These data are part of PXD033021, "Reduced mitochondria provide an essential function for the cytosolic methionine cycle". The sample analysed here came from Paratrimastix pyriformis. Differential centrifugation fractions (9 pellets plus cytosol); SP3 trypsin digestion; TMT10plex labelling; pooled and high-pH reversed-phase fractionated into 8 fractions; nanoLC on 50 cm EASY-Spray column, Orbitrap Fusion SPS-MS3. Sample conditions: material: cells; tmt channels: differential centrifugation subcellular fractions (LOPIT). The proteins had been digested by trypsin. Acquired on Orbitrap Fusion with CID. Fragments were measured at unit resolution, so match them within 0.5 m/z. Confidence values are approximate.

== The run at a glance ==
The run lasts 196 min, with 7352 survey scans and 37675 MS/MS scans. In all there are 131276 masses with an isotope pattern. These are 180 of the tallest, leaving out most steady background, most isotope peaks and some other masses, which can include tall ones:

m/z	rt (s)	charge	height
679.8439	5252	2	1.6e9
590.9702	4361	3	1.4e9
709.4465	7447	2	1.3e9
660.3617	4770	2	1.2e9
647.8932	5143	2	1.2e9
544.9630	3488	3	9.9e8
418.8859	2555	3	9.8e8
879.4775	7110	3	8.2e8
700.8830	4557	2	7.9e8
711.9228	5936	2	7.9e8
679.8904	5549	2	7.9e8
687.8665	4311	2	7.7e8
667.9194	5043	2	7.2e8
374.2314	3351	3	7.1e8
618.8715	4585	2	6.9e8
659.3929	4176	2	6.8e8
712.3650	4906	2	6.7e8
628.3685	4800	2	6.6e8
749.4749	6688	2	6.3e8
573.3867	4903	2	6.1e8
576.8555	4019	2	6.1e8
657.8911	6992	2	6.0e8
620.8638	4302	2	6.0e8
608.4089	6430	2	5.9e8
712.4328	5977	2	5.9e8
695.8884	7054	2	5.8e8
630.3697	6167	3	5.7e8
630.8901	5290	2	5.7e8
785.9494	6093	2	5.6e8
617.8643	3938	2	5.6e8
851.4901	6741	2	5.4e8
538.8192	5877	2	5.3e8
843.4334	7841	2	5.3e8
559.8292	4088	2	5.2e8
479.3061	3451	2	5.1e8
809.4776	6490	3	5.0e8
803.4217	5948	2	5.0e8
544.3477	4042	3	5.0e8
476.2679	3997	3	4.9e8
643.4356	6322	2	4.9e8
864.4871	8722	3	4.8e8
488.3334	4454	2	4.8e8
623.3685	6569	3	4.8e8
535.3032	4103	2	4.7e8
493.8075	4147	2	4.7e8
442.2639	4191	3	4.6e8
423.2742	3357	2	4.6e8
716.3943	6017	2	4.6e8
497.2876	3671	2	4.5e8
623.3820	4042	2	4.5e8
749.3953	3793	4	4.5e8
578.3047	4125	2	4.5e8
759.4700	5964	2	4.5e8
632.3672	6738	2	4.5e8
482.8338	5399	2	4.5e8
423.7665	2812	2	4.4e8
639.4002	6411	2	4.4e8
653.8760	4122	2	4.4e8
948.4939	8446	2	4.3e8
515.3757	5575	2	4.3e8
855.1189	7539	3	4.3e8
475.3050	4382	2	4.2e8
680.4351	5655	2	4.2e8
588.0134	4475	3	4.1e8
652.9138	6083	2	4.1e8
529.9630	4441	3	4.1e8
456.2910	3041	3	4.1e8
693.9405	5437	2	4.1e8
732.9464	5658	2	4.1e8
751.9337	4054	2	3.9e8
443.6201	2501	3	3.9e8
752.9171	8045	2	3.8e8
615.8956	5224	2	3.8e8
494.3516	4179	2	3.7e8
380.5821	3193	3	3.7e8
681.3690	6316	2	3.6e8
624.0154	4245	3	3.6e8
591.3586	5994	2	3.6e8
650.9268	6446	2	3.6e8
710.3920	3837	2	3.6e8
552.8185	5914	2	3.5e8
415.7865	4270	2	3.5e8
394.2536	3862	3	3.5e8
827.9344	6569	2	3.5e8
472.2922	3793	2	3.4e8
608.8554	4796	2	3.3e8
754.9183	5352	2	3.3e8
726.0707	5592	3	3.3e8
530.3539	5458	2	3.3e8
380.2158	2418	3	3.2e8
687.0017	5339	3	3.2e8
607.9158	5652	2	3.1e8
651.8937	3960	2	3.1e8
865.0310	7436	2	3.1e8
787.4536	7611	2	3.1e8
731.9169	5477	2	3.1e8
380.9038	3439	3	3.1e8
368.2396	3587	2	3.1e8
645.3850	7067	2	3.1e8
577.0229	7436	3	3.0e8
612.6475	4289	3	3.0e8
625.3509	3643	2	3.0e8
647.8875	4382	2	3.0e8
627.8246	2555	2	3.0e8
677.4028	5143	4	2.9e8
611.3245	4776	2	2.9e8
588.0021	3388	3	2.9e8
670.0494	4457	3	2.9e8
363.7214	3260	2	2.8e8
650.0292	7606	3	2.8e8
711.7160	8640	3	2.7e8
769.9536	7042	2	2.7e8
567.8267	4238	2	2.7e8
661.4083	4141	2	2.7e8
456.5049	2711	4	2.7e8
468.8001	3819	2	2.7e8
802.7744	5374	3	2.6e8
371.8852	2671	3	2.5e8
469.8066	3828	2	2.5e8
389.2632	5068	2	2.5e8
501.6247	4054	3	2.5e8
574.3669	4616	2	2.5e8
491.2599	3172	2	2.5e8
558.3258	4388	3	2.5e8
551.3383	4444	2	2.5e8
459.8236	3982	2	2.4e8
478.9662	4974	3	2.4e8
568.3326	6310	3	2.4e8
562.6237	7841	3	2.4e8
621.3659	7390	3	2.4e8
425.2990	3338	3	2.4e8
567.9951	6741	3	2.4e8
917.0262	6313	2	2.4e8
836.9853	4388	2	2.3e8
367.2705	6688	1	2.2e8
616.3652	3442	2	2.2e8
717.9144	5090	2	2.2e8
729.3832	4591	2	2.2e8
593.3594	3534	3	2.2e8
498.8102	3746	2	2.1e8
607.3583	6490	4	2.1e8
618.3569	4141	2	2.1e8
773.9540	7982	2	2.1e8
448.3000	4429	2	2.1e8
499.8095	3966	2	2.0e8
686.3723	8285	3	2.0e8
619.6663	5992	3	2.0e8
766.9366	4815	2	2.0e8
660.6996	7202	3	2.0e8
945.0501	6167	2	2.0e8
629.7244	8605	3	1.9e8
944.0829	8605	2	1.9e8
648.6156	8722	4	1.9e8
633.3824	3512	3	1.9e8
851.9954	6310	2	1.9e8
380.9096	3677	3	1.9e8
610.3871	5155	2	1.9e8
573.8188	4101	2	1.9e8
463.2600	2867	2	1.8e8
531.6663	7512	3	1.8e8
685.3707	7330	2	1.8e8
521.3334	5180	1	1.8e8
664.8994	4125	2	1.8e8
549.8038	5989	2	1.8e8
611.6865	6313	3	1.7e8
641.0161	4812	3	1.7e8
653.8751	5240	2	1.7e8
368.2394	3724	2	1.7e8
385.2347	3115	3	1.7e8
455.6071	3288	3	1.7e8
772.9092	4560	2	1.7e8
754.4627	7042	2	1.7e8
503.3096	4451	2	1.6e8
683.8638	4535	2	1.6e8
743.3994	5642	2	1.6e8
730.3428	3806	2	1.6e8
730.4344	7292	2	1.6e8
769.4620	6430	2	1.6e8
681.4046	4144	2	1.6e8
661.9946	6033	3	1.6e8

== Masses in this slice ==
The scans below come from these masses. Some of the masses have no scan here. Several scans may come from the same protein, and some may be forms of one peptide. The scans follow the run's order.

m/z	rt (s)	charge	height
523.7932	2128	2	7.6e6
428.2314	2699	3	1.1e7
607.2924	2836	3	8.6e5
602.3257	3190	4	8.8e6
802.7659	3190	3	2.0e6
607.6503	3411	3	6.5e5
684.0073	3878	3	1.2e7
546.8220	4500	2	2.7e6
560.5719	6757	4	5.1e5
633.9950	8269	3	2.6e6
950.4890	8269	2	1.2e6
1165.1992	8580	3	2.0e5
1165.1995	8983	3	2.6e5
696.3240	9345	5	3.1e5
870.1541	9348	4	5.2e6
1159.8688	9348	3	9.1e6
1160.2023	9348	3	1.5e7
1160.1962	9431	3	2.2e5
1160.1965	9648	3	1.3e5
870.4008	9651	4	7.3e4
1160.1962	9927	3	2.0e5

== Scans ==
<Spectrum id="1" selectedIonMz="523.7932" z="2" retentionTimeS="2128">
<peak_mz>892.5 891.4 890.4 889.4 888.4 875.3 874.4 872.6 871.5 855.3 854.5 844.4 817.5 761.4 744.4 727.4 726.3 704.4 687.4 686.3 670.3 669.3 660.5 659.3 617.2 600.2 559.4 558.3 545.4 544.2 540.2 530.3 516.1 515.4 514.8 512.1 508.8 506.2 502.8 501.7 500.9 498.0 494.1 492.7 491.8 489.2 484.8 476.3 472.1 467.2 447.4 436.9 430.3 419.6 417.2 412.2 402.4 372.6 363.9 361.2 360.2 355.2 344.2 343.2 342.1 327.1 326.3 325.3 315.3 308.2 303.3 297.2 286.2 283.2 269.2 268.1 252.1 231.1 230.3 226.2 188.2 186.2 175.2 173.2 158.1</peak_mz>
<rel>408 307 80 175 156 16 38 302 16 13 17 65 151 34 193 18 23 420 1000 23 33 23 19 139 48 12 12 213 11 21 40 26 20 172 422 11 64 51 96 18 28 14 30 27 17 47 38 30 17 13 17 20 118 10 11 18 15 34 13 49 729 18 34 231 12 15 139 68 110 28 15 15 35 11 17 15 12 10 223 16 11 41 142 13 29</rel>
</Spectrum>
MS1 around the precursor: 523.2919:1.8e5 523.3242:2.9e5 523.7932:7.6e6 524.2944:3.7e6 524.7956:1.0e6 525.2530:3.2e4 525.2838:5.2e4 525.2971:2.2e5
Ion assignments: y1-NH3 (158.1), y1 (175.2), y2-NH3 (286.2), a1 (315.3), b1 (343.2), y3 (360.2), y3 isotope (361.2), b2 (430.3), y4 (489.2), precursor-H2O 2+ (514.8), a3 (530.3), b3 (558.3), b3 isotope (559.4), b4-H2O (669.3), b4-NH3 (670.3), y6-H2O (686.3), b4 (687.4), y6 (704.4), b5 (744.4), b6 (872.6)
Match: (tmt)-LSQEGQR
Confidence: firm, 99%

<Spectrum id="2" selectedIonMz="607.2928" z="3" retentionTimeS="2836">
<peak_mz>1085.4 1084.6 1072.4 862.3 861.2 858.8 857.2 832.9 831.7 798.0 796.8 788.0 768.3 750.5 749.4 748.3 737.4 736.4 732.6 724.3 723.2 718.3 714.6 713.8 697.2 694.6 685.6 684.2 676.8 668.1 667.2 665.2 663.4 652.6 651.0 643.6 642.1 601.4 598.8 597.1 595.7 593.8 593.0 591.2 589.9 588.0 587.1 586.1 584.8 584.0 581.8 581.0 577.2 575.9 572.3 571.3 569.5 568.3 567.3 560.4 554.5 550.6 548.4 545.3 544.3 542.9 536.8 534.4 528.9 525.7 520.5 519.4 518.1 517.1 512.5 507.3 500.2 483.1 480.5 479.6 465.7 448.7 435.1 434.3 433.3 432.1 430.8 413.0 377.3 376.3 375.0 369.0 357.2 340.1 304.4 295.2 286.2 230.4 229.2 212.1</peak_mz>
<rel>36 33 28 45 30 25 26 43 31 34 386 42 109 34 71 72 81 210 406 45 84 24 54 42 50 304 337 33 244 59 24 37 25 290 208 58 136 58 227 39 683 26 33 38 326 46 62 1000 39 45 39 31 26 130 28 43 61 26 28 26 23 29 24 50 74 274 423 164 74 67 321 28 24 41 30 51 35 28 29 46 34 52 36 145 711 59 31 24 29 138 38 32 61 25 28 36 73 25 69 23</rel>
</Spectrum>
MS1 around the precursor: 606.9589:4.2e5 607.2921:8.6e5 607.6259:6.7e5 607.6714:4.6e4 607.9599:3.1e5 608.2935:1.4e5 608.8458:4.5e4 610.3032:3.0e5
Ion assignments: b2 (229.2), b3 (286.2), b4 (357.2), y1 (376.3), y1 isotope (377.3), y2 (433.3), y2 isotope (434.3), y3 (520.5), b10 2+ (542.9), b12-H2O 2+ or b12-NH3 2+ (642.1), b12 2+ (651.0), y10 2+ (652.6), b13-H2O 2+ (685.6), b13 2+ (694.6), y11 2+ (732.6), y5 (736.4), y5 isotope (737.4), y12 2+ (768.3), y13 2+ (796.8)
Match: NNGAC(cam)PSHFVESSGK(tmt)
Confidence: firm, 99%

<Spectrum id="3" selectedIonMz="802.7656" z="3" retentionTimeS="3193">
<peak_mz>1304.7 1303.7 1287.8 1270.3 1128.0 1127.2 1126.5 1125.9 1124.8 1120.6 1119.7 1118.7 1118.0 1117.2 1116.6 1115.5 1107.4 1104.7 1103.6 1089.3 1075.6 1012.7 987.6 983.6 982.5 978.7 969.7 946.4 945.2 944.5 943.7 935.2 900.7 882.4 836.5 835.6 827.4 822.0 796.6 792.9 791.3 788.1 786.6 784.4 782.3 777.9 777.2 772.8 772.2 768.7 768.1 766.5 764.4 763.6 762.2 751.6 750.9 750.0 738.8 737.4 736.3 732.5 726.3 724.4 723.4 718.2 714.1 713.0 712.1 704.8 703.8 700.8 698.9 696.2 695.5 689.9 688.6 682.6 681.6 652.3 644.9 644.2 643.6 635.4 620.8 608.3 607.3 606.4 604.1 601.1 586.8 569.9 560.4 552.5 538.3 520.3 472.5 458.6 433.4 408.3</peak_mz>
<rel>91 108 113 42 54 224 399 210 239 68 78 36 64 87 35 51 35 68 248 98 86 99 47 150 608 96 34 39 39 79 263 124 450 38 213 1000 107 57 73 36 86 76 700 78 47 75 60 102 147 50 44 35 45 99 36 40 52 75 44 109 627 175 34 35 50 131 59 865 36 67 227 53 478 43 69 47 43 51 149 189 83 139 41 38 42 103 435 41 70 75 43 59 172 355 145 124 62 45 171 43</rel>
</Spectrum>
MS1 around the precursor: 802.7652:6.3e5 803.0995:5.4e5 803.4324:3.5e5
Against scan 2, this peptide measures about 586.42 Da heavier. The peaks in common include scan 2's y2, y3, y5, y10 2+, y11 2+ and y12 2+. Shifted by that mass, divided by the ion's charge: scan 2's b4 to 943.7 (b5 here), b13 2+ to 987.6 (b14 2+ here).
Ion assignments: y2 (433.4), y3 (520.3), b6 2+ (552.5), y8 2+ (560.4), y4 (607.3), y4 isotope (608.3), y10 2+ (652.3), b9-H2O 2+ (703.8), b9 2+ (713.0), y11 2+ (732.5), y5 (736.3), y5 isotope (737.4), y12 2+ (768.1), b10 2+ (786.6), y6 (835.6), y6 isotope (836.5), b12 2+ (900.7), b13-H2O 2+ (935.2), b5 (943.7), b5 isotope (944.5), b14-H2O 2+ (978.7), y7 (982.5), y7 isotope (983.6), b14 2+ (987.6), b6 (1103.6), b6 isotope (1104.7), y8 (1119.7), y8 isotope (1120.6), b8 (1287.8), y10 (1303.7), y10 isotope (1304.7)
Match: (tmt)-K(tmt)NNGAC(cam)PSHFVESSGK(tmt)
Confidence: firm, 99%

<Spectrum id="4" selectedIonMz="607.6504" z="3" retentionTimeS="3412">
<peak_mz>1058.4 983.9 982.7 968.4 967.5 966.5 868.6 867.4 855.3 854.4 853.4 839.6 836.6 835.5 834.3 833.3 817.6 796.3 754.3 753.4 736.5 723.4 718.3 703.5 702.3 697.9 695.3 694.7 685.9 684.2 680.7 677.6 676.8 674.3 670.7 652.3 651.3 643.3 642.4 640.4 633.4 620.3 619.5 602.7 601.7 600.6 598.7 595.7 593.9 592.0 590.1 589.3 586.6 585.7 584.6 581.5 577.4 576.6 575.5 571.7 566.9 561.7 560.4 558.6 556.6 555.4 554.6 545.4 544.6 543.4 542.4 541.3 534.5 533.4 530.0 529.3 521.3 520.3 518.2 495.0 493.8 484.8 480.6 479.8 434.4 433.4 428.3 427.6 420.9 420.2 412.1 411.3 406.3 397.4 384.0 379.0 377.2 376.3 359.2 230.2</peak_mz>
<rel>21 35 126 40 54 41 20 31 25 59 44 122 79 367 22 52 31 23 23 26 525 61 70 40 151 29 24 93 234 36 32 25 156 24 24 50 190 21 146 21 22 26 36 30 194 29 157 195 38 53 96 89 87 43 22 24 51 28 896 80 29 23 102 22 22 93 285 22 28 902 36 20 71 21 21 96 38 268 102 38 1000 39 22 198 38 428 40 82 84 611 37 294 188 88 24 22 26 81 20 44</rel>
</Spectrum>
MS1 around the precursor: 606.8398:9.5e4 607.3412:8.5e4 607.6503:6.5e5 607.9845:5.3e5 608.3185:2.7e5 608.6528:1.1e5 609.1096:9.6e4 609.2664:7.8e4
Against scan 2, this peptide measures about 1.07 Da heavier. Recurring here: scan 2's y1, y2, y3 and y5.
Ion assignments: y1 (376.3), y1 isotope (377.2), b6-H2O 2+ (411.3), b6 2+ (420.2), y2 (433.4), y2 isotope (434.4), b7 2+ (493.8), b3 (518.2), y3 (520.3), y3 isotope (521.3), b8 2+ (543.4), y8 2+ (560.4), y4-H2O (589.3), b9-H2O 2+ (598.7), precursor-H2O 3+ (601.7), b10-H2O 2+ (642.4), b10 2+ (651.3), b11-H2O 2+ (685.9), b11 2+ (694.7), b5 (702.3), b5 isotope (703.5), y5 (736.5), y6 (835.5), y6 isotope (836.6), b6 (839.6), y7 (982.7)
Match: (tmt)-GAC(cam)PSHFVESSGK(tmt)
Confidence: firm, 99%

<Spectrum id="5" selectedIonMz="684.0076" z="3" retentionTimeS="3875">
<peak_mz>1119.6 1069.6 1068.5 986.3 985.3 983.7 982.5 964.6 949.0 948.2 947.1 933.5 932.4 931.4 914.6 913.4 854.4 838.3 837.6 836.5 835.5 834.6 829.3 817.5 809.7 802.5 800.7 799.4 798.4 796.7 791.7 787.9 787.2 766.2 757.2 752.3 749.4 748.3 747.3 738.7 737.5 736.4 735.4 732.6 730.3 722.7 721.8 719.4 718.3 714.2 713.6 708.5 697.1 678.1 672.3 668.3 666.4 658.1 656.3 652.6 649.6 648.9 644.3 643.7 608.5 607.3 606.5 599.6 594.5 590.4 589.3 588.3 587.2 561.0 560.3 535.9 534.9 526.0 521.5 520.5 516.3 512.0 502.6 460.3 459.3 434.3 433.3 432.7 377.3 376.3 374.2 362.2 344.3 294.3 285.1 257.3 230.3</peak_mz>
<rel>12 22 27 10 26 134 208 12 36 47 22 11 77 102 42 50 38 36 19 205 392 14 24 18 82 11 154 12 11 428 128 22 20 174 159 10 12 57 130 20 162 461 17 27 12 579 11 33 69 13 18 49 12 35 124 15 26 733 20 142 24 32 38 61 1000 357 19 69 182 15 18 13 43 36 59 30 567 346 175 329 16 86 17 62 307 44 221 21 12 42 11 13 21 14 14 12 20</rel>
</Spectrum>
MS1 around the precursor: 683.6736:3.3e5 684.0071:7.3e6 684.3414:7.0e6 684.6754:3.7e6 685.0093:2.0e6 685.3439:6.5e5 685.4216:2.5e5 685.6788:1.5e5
Relative to scan 2, this peptide measures about 230.14 Da heavier. Shared peaks include scan 2's y1, y2, y3, y5, y10 2+, y11 2+ and y13 2+. Moved by the same mass, divided by the ion's charge: that scan's b2 to 459.3, b4 to 587.2, b10 2+ to 658.1, b12 2+ to 766.2, b13 2+ to 809.7.
Ion assignments: b1 (344.3), y1 (376.3), y1 isotope (377.3), y2 (433.3), y2 isotope (434.3), b2 (459.3), b2 isotope (460.3), y3 (520.5), b8 2+ (534.9), y8 2+ (560.3), b4 (587.2), b4 isotope (588.3), y4 (607.3), b9 2+ (608.5), y10 2+ (652.6), b10 2+ (658.1), y5-H2O (718.3), b11 2+ (722.7), y11 2+ (732.6), y5 (736.4), y5 isotope (737.5), b5 (747.3), b5 isotope (748.3), b12-H2O 2+ or b12-NH3 2+ (757.2), b12 2+ (766.2), y13 2+ (796.7), b13 2+ (809.7), y6 (835.5), y6 isotope (836.5), b7-H2O (913.4), b7 (931.4), b7 isotope (932.4), y7 (982.5), y7 isotope (983.7), b8 (1068.5), b8 isotope (1069.6), y8 (1119.6)
Match: (tmt)-NN(deam)GAC(cam)PSHFVESSGK(tmt)
Confidence: firm, 98%

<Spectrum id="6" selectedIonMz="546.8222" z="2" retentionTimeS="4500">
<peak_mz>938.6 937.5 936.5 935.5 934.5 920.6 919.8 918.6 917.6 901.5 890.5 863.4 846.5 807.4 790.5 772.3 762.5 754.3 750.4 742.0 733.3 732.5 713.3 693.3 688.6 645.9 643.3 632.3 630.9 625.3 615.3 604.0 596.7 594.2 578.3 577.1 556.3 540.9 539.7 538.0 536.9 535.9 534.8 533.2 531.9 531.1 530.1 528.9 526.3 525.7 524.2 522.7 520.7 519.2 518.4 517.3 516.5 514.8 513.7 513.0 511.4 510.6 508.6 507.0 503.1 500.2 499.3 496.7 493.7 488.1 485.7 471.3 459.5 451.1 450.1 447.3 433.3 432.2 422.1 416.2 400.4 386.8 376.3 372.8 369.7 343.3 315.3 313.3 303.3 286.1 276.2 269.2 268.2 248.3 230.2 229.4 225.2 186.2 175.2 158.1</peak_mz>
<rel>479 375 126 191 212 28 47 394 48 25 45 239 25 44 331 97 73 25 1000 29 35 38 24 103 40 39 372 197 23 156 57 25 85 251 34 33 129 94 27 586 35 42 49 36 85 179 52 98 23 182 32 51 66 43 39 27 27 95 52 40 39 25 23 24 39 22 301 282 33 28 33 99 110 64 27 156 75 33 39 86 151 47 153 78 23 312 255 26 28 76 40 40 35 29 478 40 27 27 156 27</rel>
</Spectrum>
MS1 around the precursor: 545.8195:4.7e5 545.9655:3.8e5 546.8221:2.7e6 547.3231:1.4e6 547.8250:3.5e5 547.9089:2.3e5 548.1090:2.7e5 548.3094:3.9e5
Ion assignments: y1-NH3 (158.1), y1 (175.2), y2-NH3 (286.1), y2 (303.3), a1 (315.3), b1 (343.3), b2 (400.4), y3-NH3 (433.3), a3 (471.3), b3 (499.3), b3 isotope (500.2), precursor-H2O 2+ (538.0), b4 (556.3), y5 (594.2), b5 (643.3), y6 (693.3), y7-H2O (732.5), y7 (750.4), b6 (790.5), b7-NH3 (901.5), b7 (918.6)
Match: (tmt)-IGVGSFQR
Confidence: firm, 99%

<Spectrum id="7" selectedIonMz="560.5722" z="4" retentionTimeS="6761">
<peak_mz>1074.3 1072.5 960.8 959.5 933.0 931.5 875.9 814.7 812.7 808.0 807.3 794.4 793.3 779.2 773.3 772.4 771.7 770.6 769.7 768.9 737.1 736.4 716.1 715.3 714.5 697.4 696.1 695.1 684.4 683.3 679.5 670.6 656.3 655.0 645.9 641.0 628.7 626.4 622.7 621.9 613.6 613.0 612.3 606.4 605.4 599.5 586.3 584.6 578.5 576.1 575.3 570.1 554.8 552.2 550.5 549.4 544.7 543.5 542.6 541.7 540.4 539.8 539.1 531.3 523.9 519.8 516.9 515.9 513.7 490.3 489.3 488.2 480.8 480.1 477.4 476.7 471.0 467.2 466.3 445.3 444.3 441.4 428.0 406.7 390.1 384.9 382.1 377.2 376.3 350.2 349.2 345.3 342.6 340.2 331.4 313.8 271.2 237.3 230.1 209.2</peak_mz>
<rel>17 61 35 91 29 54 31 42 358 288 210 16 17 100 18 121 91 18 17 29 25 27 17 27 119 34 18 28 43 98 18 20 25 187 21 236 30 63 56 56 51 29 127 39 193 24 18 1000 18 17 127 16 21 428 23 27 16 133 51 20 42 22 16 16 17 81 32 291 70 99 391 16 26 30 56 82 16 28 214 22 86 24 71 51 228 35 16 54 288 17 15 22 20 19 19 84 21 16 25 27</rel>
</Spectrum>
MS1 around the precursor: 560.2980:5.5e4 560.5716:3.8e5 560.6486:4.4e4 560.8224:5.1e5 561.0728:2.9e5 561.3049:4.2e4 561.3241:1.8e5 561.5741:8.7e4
Ion assignments: y3 2+ (313.8), b1 (345.3), y1 (376.3), y1 isotope (377.2), y8 3+ (390.1), b2 (444.3), b2 isotope (445.3), y6 2+ (466.3), y10 3+ (476.7), y2 (489.3), y2 isotope (490.3), y7 2+ (515.9), y11 3+ (519.8), y12 3+ (543.5), y8 2+ (584.6), b9 2+ (605.4), b4 (612.3), y3 (626.4), y9 2+ (641.0), b10 2+ (655.0), b5 (683.3), b5 isotope (684.4), y4 (697.4), y10 2+ (714.5), b11 2+ (736.4), y11 2+ (779.2), b13 2+ (807.3), y6 (931.5), b7 (959.5)
Match: (tmt)-DVPAAEFIHVYAAHLK(tmt)
Confidence: firm, 99%

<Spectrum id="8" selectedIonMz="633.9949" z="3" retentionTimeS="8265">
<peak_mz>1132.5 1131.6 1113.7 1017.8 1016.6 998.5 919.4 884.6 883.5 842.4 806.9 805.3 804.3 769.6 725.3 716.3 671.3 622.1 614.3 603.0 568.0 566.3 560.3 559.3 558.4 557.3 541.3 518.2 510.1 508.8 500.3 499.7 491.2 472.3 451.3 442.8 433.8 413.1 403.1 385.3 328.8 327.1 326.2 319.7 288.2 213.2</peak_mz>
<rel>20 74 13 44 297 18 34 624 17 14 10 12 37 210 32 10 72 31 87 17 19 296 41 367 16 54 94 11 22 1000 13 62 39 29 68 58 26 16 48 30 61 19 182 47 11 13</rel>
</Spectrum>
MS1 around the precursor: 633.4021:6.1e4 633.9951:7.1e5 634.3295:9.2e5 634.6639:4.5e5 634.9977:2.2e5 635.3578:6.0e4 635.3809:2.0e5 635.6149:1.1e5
Ion assignments: b6-H2O 2+ (433.8), b6 2+ (442.8), y3 (451.3), b2 (472.3), b7 2+ (491.2), y7 2+ (508.8), b3-H2O (541.3), y8-H2O 2+ (557.3), b3 (559.3), b3 isotope (560.3), y8 2+ (566.3), y4 (614.3), y10 2+ (671.3), b10 2+ (725.3), b5 (769.6), y5 (804.3), y5 isotope (805.3), b6 (884.6), y6 (919.4), y7 (1016.6), y8 (1131.6), y8 isotope (1132.5)
Match: (tmt)-ELSPLDPDW(kyn)YYIR
Confidence: good, 90%

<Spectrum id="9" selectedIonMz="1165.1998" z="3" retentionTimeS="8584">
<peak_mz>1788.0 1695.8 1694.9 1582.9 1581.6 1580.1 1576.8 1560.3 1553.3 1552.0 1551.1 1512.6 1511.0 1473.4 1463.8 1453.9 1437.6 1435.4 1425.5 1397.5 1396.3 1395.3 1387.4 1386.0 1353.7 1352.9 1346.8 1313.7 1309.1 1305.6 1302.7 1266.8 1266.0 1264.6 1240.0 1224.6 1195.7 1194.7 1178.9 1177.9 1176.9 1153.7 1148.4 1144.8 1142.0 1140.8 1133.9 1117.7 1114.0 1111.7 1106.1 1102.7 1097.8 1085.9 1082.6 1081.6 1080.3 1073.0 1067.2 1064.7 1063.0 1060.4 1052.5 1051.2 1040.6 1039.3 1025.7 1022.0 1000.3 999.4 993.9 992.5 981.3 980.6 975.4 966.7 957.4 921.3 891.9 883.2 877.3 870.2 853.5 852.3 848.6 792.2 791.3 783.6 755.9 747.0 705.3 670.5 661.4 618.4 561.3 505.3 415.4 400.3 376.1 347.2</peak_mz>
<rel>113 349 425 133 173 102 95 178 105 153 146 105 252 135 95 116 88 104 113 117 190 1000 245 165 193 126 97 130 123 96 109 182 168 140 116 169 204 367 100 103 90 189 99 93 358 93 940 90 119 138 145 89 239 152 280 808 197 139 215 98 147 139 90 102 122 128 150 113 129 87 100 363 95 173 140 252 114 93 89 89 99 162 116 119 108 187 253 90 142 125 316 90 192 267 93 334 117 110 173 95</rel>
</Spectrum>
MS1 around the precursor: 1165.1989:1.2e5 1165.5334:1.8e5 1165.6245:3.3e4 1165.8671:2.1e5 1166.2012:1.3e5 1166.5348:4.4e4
Ion assignments: b2 (415.4), y2 (505.3), y3 (618.4), b4 (661.4), y4 (705.3), y5 (852.3), b6 (877.3), y15 2+ (957.4), y6 (966.7), b7 or y16 2+ (992.5), y7 (1081.6), y7 isotope (1082.6), y18 2+ (1114.0), y8 (1194.7), y8 isotope (1195.7), b21 2+ (1264.6), y21 2+ (1309.1), y10 (1352.9), b23 2+ (1395.3), y11 (1453.9), b12 (1581.6), b13 (1694.9), b13 isotope (1695.8)
Match: (tmt)-NADMSEDM(ox)QQDAIDC(cam)ATSALDNFSIEK(tmt)
Confidence: firm, 98%

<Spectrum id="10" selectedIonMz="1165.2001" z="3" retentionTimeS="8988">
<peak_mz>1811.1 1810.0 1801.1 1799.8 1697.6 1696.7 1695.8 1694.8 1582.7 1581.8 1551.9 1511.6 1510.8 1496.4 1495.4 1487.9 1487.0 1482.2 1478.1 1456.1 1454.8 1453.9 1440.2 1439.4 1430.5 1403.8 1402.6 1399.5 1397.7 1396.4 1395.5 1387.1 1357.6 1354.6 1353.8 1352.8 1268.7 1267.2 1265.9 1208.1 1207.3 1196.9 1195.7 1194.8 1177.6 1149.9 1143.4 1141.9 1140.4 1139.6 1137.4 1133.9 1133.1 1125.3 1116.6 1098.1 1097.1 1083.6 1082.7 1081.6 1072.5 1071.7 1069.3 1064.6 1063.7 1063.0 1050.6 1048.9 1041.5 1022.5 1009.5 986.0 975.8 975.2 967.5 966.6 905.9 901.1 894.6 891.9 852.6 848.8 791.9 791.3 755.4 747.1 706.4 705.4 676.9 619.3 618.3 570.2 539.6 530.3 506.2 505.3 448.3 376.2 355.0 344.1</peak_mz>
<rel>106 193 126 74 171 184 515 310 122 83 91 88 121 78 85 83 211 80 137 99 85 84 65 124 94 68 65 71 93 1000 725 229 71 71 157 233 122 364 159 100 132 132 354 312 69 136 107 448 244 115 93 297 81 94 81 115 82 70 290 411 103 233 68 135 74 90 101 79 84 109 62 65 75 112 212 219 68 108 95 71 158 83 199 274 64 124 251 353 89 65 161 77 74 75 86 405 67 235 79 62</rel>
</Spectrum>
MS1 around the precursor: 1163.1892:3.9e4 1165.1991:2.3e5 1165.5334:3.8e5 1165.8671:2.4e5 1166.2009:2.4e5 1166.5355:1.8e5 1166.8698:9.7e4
Same precursor as scan 9, but 7 min later. A modification may sit on another residue here, which would move the fragments between the two sites. Recurring here: scan 9's y3, y4, y5, y6, y7, y8, y10 and y11.
Ion assignments: b1 (344.1), y1 (376.2), y2 (505.3), y2 isotope (506.2), b3 (530.3), y3 (618.3), y3 isotope (619.3), y10 2+ (676.9), y4 (705.4), y5 (852.6), y6 (966.6), y7-H2O (1063.7), y7-NH3 (1064.6), b17 2+ (1071.7), y7 (1081.6), y7 isotope (1082.7), b8 (1139.6), b19-H2O 2+ (1141.9), y8-NH3 (1177.6), y8 (1194.8), b20 2+ (1207.3), y9 (1265.9), y10 (1352.8), y10 isotope (1353.8), b10 or b23 2+ (1395.5), y11 (1453.9), y11 isotope (1454.8), b25 2+ (1495.4), b11 (1510.8), b12 (1581.8), b13 (1694.8), y14 (1799.8)
Match: (tmt)-NADM(ox)SEDMQQDAIDC(cam)ATSALDNFSIEK(tmt)
Confidence: tentative, 60%
Close rivals: (tmt)-NADMSEDM(ox)QQDAIDC(cam)ATSALDNFSIEK(tmt) (tentative, 40%)

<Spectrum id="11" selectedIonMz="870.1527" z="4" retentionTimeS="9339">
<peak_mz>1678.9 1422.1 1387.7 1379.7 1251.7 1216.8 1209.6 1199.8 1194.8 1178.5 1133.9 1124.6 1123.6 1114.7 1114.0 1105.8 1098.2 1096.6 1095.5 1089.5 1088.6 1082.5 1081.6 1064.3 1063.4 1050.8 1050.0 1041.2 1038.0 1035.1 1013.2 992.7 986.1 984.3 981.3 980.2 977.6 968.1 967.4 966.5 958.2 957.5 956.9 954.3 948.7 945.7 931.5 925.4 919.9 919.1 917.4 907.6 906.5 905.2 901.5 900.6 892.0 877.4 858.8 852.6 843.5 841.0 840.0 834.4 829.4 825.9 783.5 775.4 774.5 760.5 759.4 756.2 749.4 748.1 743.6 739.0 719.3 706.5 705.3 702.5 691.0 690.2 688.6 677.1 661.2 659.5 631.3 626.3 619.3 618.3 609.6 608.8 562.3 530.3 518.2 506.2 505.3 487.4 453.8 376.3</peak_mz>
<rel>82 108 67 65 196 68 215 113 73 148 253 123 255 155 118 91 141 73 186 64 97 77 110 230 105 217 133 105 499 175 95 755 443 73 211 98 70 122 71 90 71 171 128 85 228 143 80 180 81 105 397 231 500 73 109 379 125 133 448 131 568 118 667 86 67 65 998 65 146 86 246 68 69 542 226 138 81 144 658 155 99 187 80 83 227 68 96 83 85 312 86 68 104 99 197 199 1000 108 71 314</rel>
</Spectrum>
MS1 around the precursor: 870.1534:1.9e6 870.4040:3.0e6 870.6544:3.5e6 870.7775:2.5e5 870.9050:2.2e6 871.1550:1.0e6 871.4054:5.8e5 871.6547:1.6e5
Relative to scan 9, the neutral mass is about 16.00 Da lighter. The peaks in common include scan 9's y2, y3, y4, y5, y6, y7, y8 and y18 2+. Moved by the same mass: scan 9's b13 to 1678.9.
Ion assignments: y1 (376.3), y2 (505.3), y2 isotope (506.2), b3 (530.3), y3 (618.3), y3 isotope (619.3), b4 (661.2), y10 2+ (677.1), y4 (705.3), y4 isotope (706.5), b5 (748.1), b12 2+ (783.5), b13 2+ (840.0), y5 (852.6), b6 (877.4), y14 2+ (900.6), y15 2+ (956.9), y6 (966.5), b15 2+ (977.6), y16 2+ (992.7), b16 2+ (1013.2), y17 2+ (1050.0), b17 2+ or y7-H2O (1063.4), y7 (1081.6), y7 isotope (1082.5), y18 2+ (1114.0), b8 (1123.6), b8 isotope (1124.6), y19 2+ (1178.5), y8 (1194.8), b9 (1251.7), b10 (1379.7), b13 (1678.9)
Match: (tmt)-NADMSEDMQQDAIDC(cam)ATSALDNFSIEK(tmt)
Confidence: firm, 99%

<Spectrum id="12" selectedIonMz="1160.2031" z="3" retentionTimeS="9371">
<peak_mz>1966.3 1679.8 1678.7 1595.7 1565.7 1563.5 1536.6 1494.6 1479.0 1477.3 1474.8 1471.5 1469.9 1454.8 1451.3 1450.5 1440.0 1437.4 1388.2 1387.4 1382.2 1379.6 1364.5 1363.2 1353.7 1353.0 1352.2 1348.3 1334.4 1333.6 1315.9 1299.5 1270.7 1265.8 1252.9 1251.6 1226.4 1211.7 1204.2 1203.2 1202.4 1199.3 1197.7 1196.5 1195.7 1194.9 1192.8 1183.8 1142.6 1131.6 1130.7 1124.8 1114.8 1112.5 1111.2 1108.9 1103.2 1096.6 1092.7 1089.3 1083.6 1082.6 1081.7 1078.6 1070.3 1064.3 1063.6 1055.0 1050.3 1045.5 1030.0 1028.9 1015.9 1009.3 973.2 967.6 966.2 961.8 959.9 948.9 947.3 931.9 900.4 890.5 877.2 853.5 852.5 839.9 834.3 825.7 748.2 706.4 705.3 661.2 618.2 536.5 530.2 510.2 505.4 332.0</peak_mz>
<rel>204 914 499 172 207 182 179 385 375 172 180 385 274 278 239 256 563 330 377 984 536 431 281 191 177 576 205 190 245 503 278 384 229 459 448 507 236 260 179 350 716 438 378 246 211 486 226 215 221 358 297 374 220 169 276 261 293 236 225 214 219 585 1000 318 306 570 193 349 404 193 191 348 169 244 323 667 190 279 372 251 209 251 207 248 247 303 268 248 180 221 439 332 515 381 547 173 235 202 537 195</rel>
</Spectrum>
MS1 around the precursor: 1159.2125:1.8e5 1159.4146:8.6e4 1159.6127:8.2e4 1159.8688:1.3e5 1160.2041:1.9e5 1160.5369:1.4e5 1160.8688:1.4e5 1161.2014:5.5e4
Ion assignments: y2 (505.4), b3 (530.2), y3 (618.2), b4 (661.2), y4 (705.3), b13 2+ (839.9), y5 (852.5), y14 2+ (900.4), y17 2+ (1050.3), b17 2+ or y7-H2O (1063.6), y7 (1081.7), y7 isotope (1082.6), b19 2+ (1142.6), y8 (1194.9), b20 2+ (1199.3), b9 (1251.6), y9 (1265.8), y10 (1353.0), b10 (1379.6), b23 2+ (1387.4), y24 2+ (1474.8), b11 (1494.6), b12 (1565.7), b13 (1678.7)
Match: (tmt)-NADMSEDMQQDAIDC(cam)ATSALDNFSIEK(tmt) via the M+1 peak
Confidence: good, 95%

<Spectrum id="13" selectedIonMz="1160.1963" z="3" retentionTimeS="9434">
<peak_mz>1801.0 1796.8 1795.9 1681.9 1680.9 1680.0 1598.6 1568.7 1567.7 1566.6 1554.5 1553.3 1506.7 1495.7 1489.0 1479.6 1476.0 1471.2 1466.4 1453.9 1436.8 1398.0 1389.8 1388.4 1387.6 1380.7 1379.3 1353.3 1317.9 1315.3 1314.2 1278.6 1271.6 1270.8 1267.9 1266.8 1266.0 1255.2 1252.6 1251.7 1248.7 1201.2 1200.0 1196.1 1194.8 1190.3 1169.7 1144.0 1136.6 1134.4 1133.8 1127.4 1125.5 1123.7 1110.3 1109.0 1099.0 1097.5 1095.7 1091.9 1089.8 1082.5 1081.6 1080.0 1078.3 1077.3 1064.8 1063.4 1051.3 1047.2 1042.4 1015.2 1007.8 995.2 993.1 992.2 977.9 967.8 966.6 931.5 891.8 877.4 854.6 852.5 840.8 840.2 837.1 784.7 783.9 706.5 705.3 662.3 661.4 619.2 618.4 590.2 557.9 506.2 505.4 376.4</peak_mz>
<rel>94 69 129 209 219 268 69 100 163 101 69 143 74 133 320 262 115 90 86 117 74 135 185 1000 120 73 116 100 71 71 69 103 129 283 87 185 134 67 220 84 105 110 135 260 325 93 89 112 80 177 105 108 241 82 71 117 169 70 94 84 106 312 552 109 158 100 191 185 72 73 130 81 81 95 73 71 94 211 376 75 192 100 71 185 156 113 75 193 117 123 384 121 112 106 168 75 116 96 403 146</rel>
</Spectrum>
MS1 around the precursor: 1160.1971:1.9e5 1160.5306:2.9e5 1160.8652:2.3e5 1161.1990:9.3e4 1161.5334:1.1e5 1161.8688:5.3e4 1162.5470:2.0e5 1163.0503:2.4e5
Against scan 11, this peptide measures about 0.99 Da heavier. Recurring here: that scan's y1, y2, y3, y4, y5, y6, y7 and y8.
Ion assignments: y1 (376.4), y2 (505.4), y2 isotope (506.2), y3 (618.4), b4 (661.4), y4 (705.3), y4 isotope (706.5), y5 (852.5), b6 (877.4), y6 (966.6), b15 2+ (977.9), y7 (1081.6), y7 isotope (1082.5), y19-H2O 2+ (1169.7), y8 (1194.8), b9 (1252.6), b22 2+ (1314.2), b10 (1380.7), b23 2+ (1387.6), y11-NH3 (1436.8), y11 (1453.9), b11 (1495.7), b12 (1566.6)
Match: (tmt)-NADMSEDMQ(deam)QDAIDC(cam)ATSALDNFSIEK(tmt)
Confidence: tentative, 55%
Close rivals: (tmt)-NADMSEDMQQ(deam)DAIDC(cam)ATSALDNFSIEK(tmt) (speculative, 30%); (tmt)-N(deam)ADMSEDMQQDAIDC(cam)ATSALDNFSIEK(tmt) (speculative, 15%)

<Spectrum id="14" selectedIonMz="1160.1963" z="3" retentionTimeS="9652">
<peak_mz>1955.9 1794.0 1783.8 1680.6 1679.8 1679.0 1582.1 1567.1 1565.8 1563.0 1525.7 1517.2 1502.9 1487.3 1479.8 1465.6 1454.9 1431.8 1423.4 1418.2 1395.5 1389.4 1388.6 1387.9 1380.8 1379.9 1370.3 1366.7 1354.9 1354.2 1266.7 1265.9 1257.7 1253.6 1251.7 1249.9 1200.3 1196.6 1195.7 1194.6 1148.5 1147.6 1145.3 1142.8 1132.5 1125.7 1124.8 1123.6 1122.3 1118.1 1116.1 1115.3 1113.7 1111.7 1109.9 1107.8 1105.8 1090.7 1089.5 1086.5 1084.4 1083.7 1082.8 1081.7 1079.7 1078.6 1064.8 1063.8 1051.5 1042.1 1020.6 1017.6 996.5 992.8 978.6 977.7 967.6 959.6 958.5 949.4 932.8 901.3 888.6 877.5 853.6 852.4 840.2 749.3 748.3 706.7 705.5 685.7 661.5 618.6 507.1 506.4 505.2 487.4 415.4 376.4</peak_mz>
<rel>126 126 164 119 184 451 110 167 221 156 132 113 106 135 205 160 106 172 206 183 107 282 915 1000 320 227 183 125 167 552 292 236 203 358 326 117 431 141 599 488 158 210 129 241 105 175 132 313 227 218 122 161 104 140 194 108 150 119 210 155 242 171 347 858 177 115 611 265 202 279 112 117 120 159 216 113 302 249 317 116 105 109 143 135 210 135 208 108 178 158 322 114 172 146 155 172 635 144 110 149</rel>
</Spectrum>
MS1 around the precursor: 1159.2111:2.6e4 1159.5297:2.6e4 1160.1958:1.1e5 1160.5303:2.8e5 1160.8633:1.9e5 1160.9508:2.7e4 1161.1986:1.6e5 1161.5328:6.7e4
Against scan 11, this peptide measures about 0.99 Da heavier. Recurring here: scan 11's b13, b13 2+, b15 2+, y1, y2, y3, y4 and y5.
Ion assignments: y1 (376.4), b2 (415.4), y2-H2O (487.4), y2 (505.2), y2 isotope (506.4), y3 (618.6), b4 (661.5), y4 (705.5), b13 2+ (840.2), y5 (852.4), b6 (877.5), b14-H2O 2+ (888.6), y14 2+ (901.3), y6 (967.6), b15 2+ (977.7), b17 2+ (1063.8), b8 (1123.6), b19 2+ (1142.8), y8 (1195.7), y8 isotope (1196.6), b9 (1251.7), y9 (1266.7), b23 2+ (1387.9), y11 (1454.9), y12 (1525.7), b12 (1565.8), b13 (1679.0), b13 isotope (1679.8), b14 (1794.0)
Match: (tmt)-NADMSEDMQQDAIDC(cam)ATSALDN(deam)FSIEK(tmt)
Confidence: good, 90%

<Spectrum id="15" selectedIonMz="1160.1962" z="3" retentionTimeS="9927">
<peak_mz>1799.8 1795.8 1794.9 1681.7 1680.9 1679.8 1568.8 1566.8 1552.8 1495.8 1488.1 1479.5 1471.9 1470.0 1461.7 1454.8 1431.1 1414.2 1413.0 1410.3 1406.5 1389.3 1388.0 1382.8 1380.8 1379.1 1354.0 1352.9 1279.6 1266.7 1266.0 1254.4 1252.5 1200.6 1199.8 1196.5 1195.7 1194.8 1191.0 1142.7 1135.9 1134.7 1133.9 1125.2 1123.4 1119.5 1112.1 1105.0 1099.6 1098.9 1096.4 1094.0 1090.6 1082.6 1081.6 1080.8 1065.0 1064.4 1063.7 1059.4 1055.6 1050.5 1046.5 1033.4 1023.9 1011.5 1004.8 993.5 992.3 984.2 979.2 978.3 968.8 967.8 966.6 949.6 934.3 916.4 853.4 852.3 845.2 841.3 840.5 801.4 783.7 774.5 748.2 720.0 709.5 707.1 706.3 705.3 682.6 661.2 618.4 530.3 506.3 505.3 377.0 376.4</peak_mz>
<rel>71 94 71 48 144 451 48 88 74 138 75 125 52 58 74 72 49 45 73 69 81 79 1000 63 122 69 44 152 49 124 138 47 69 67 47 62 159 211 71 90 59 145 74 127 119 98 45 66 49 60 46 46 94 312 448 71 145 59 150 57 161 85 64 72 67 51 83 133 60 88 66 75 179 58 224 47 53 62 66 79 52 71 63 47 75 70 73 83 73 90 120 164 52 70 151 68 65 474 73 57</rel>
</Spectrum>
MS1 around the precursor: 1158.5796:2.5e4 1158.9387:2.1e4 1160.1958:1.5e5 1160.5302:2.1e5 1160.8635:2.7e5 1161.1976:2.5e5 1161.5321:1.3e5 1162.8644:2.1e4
Same precursor as scan 14, but 5 min later. A modification may sit on another residue here, which would move the fragments between the two sites. Shared peaks include that scan's b8, b13 2+, b23 2+, y1, y2 and y3.
Ion assignments: y1 (376.4), y2 (505.3), y2 isotope (506.3), b3 (530.3), y3 (618.4), b13 2+ (840.5), y6-NH3 (949.6), y6 (966.6), y6 isotope (967.8), y7-H2O (1063.7), y7 (1081.6), y7 isotope (1082.6), b8 (1123.4), y8 (1194.8), y8 isotope (1195.7), b20 2+ (1199.8), b9 (1252.5), y9 (1266.0), y10 (1352.9), y10 isotope (1354.0), b10 (1380.8), b23 2+ (1388.0), b11 (1495.8), b12 (1566.8), b13 (1679.8), b13 isotope (1680.9), b14 (1794.9), b14 isotope (1795.8), y14 (1799.8)
Match: (tmt)-NADMSEDMQ(deam)QDAIDC(cam)ATSALDNFSIEK(tmt)
Confidence: fair, 65%
Close rivals: (tmt)-NADMSEDMQQ(deam)DAIDC(cam)ATSALDNFSIEK(tmt) (speculative, 25%); (tmt)-N(deam)ADMSEDMQQDAIDC(cam)ATSALDNFSIEK(tmt) (speculative, 5%)

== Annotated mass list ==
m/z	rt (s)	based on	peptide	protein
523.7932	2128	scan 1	(tmt)-LSQEGQR	40S ribosomal protein S19-1 (A0ABQ8UC38)
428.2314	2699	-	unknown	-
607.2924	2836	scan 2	NNGAC(cam)PSHFVESSGK(tmt)	40S ribosomal protein S19-1 (A0ABQ8UC38)
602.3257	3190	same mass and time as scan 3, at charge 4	(tmt)-K(tmt)NNGAC(cam)PSHFVESSGK(tmt)	40S ribosomal protein S19-1 (A0ABQ8UC38)
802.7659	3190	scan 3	(tmt)-K(tmt)NNGAC(cam)PSHFVESSGK(tmt)	40S ribosomal protein S19-1 (A0ABQ8UC38)
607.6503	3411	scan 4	(tmt)-GAC(cam)PSHFVESSGK(tmt)	40S ribosomal protein S19-1 (A0ABQ8UC38)
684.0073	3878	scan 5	(tmt)-NN(deam)GAC(cam)PSHFVESSGK(tmt)	40S ribosomal protein S19-1 (A0ABQ8UC38)
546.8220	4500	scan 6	(tmt)-IGVGSFQR	40S ribosomal protein S19-1 (A0ABQ8UC38)
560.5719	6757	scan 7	(tmt)-DVPAAEFIHVYAAHLK(tmt)	40S ribosomal protein S19-1 (A0ABQ8UC38)
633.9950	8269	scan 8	(tmt)-ELSPLDPDW(kyn)YYIR	40S ribosomal protein S19-1 (A0ABQ8UC38)
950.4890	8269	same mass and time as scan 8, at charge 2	(tmt)-ELSPLDPDW(kyn)YYIR	40S ribosomal protein S19-1 (A0ABQ8UC38)
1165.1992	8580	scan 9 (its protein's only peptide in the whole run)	(tmt)-NADMSEDM(ox)QQDAIDC(cam)ATSALDNFSIEK(tmt)	Dynein light chain LC6 (A0ABQ8UJB2) (rests on one peptide)
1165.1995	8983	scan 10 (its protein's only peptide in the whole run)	(tmt)-NADM(ox)SEDMQQDAIDC(cam)ATSALDNFSIEK(tmt) (site uncertain)	Dynein light chain LC6 (A0ABQ8UJB2) (rests on one peptide)
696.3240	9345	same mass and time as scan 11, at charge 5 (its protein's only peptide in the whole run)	(tmt)-NADMSEDMQQDAIDC(cam)ATSALDNFSIEK(tmt)	Dynein light chain LC6 (A0ABQ8UJB2) (rests on one peptide)
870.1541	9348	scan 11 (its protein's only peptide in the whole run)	(tmt)-NADMSEDMQQDAIDC(cam)ATSALDNFSIEK(tmt)	Dynein light chain LC6 (A0ABQ8UJB2) (rests on one peptide)
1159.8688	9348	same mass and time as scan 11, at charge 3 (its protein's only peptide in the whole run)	(tmt)-NADMSEDMQQDAIDC(cam)ATSALDNFSIEK(tmt)	Dynein light chain LC6 (A0ABQ8UJB2) (rests on one peptide)
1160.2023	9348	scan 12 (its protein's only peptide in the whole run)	(tmt)-NADMSEDMQQDAIDC(cam)ATSALDNFSIEK(tmt) via the M+1 peak	Dynein light chain LC6 (A0ABQ8UJB2) (rests on one peptide)
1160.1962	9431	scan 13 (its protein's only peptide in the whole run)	(tmt)-NADMSEDMQ(deam)QDAIDC(cam)ATSALDNFSIEK(tmt) (site uncertain)	Dynein light chain LC6 (A0ABQ8UJB2) (rests on one peptide)
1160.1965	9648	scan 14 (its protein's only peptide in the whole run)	(tmt)-NADMSEDMQQDAIDC(cam)ATSALDN(deam)FSIEK(tmt)	Dynein light chain LC6 (A0ABQ8UJB2) (rests on one peptide)
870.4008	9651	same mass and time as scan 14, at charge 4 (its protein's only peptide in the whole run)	(tmt)-NADMSEDMQQDAIDC(cam)ATSALDN(deam)FSIEK(tmt)	Dynein light chain LC6 (A0ABQ8UJB2) (rests on one peptide)
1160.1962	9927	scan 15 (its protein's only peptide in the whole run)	(tmt)-NADMSEDMQ(deam)QDAIDC(cam)ATSALDNFSIEK(tmt) (site uncertain)	Dynein light chain LC6 (A0ABQ8UJB2) (rests on one peptide)

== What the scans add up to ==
- Scans 1, 2, 3, 4, 5, 6, 7 and 8: 7 peptides of 40S ribosomal protein S19-1 (PAPYR_9405, A0ABQ8UC38). These scans cover residues 18-33, 54-66, 80-87, 93-108 and 132-138 of its 182 residues.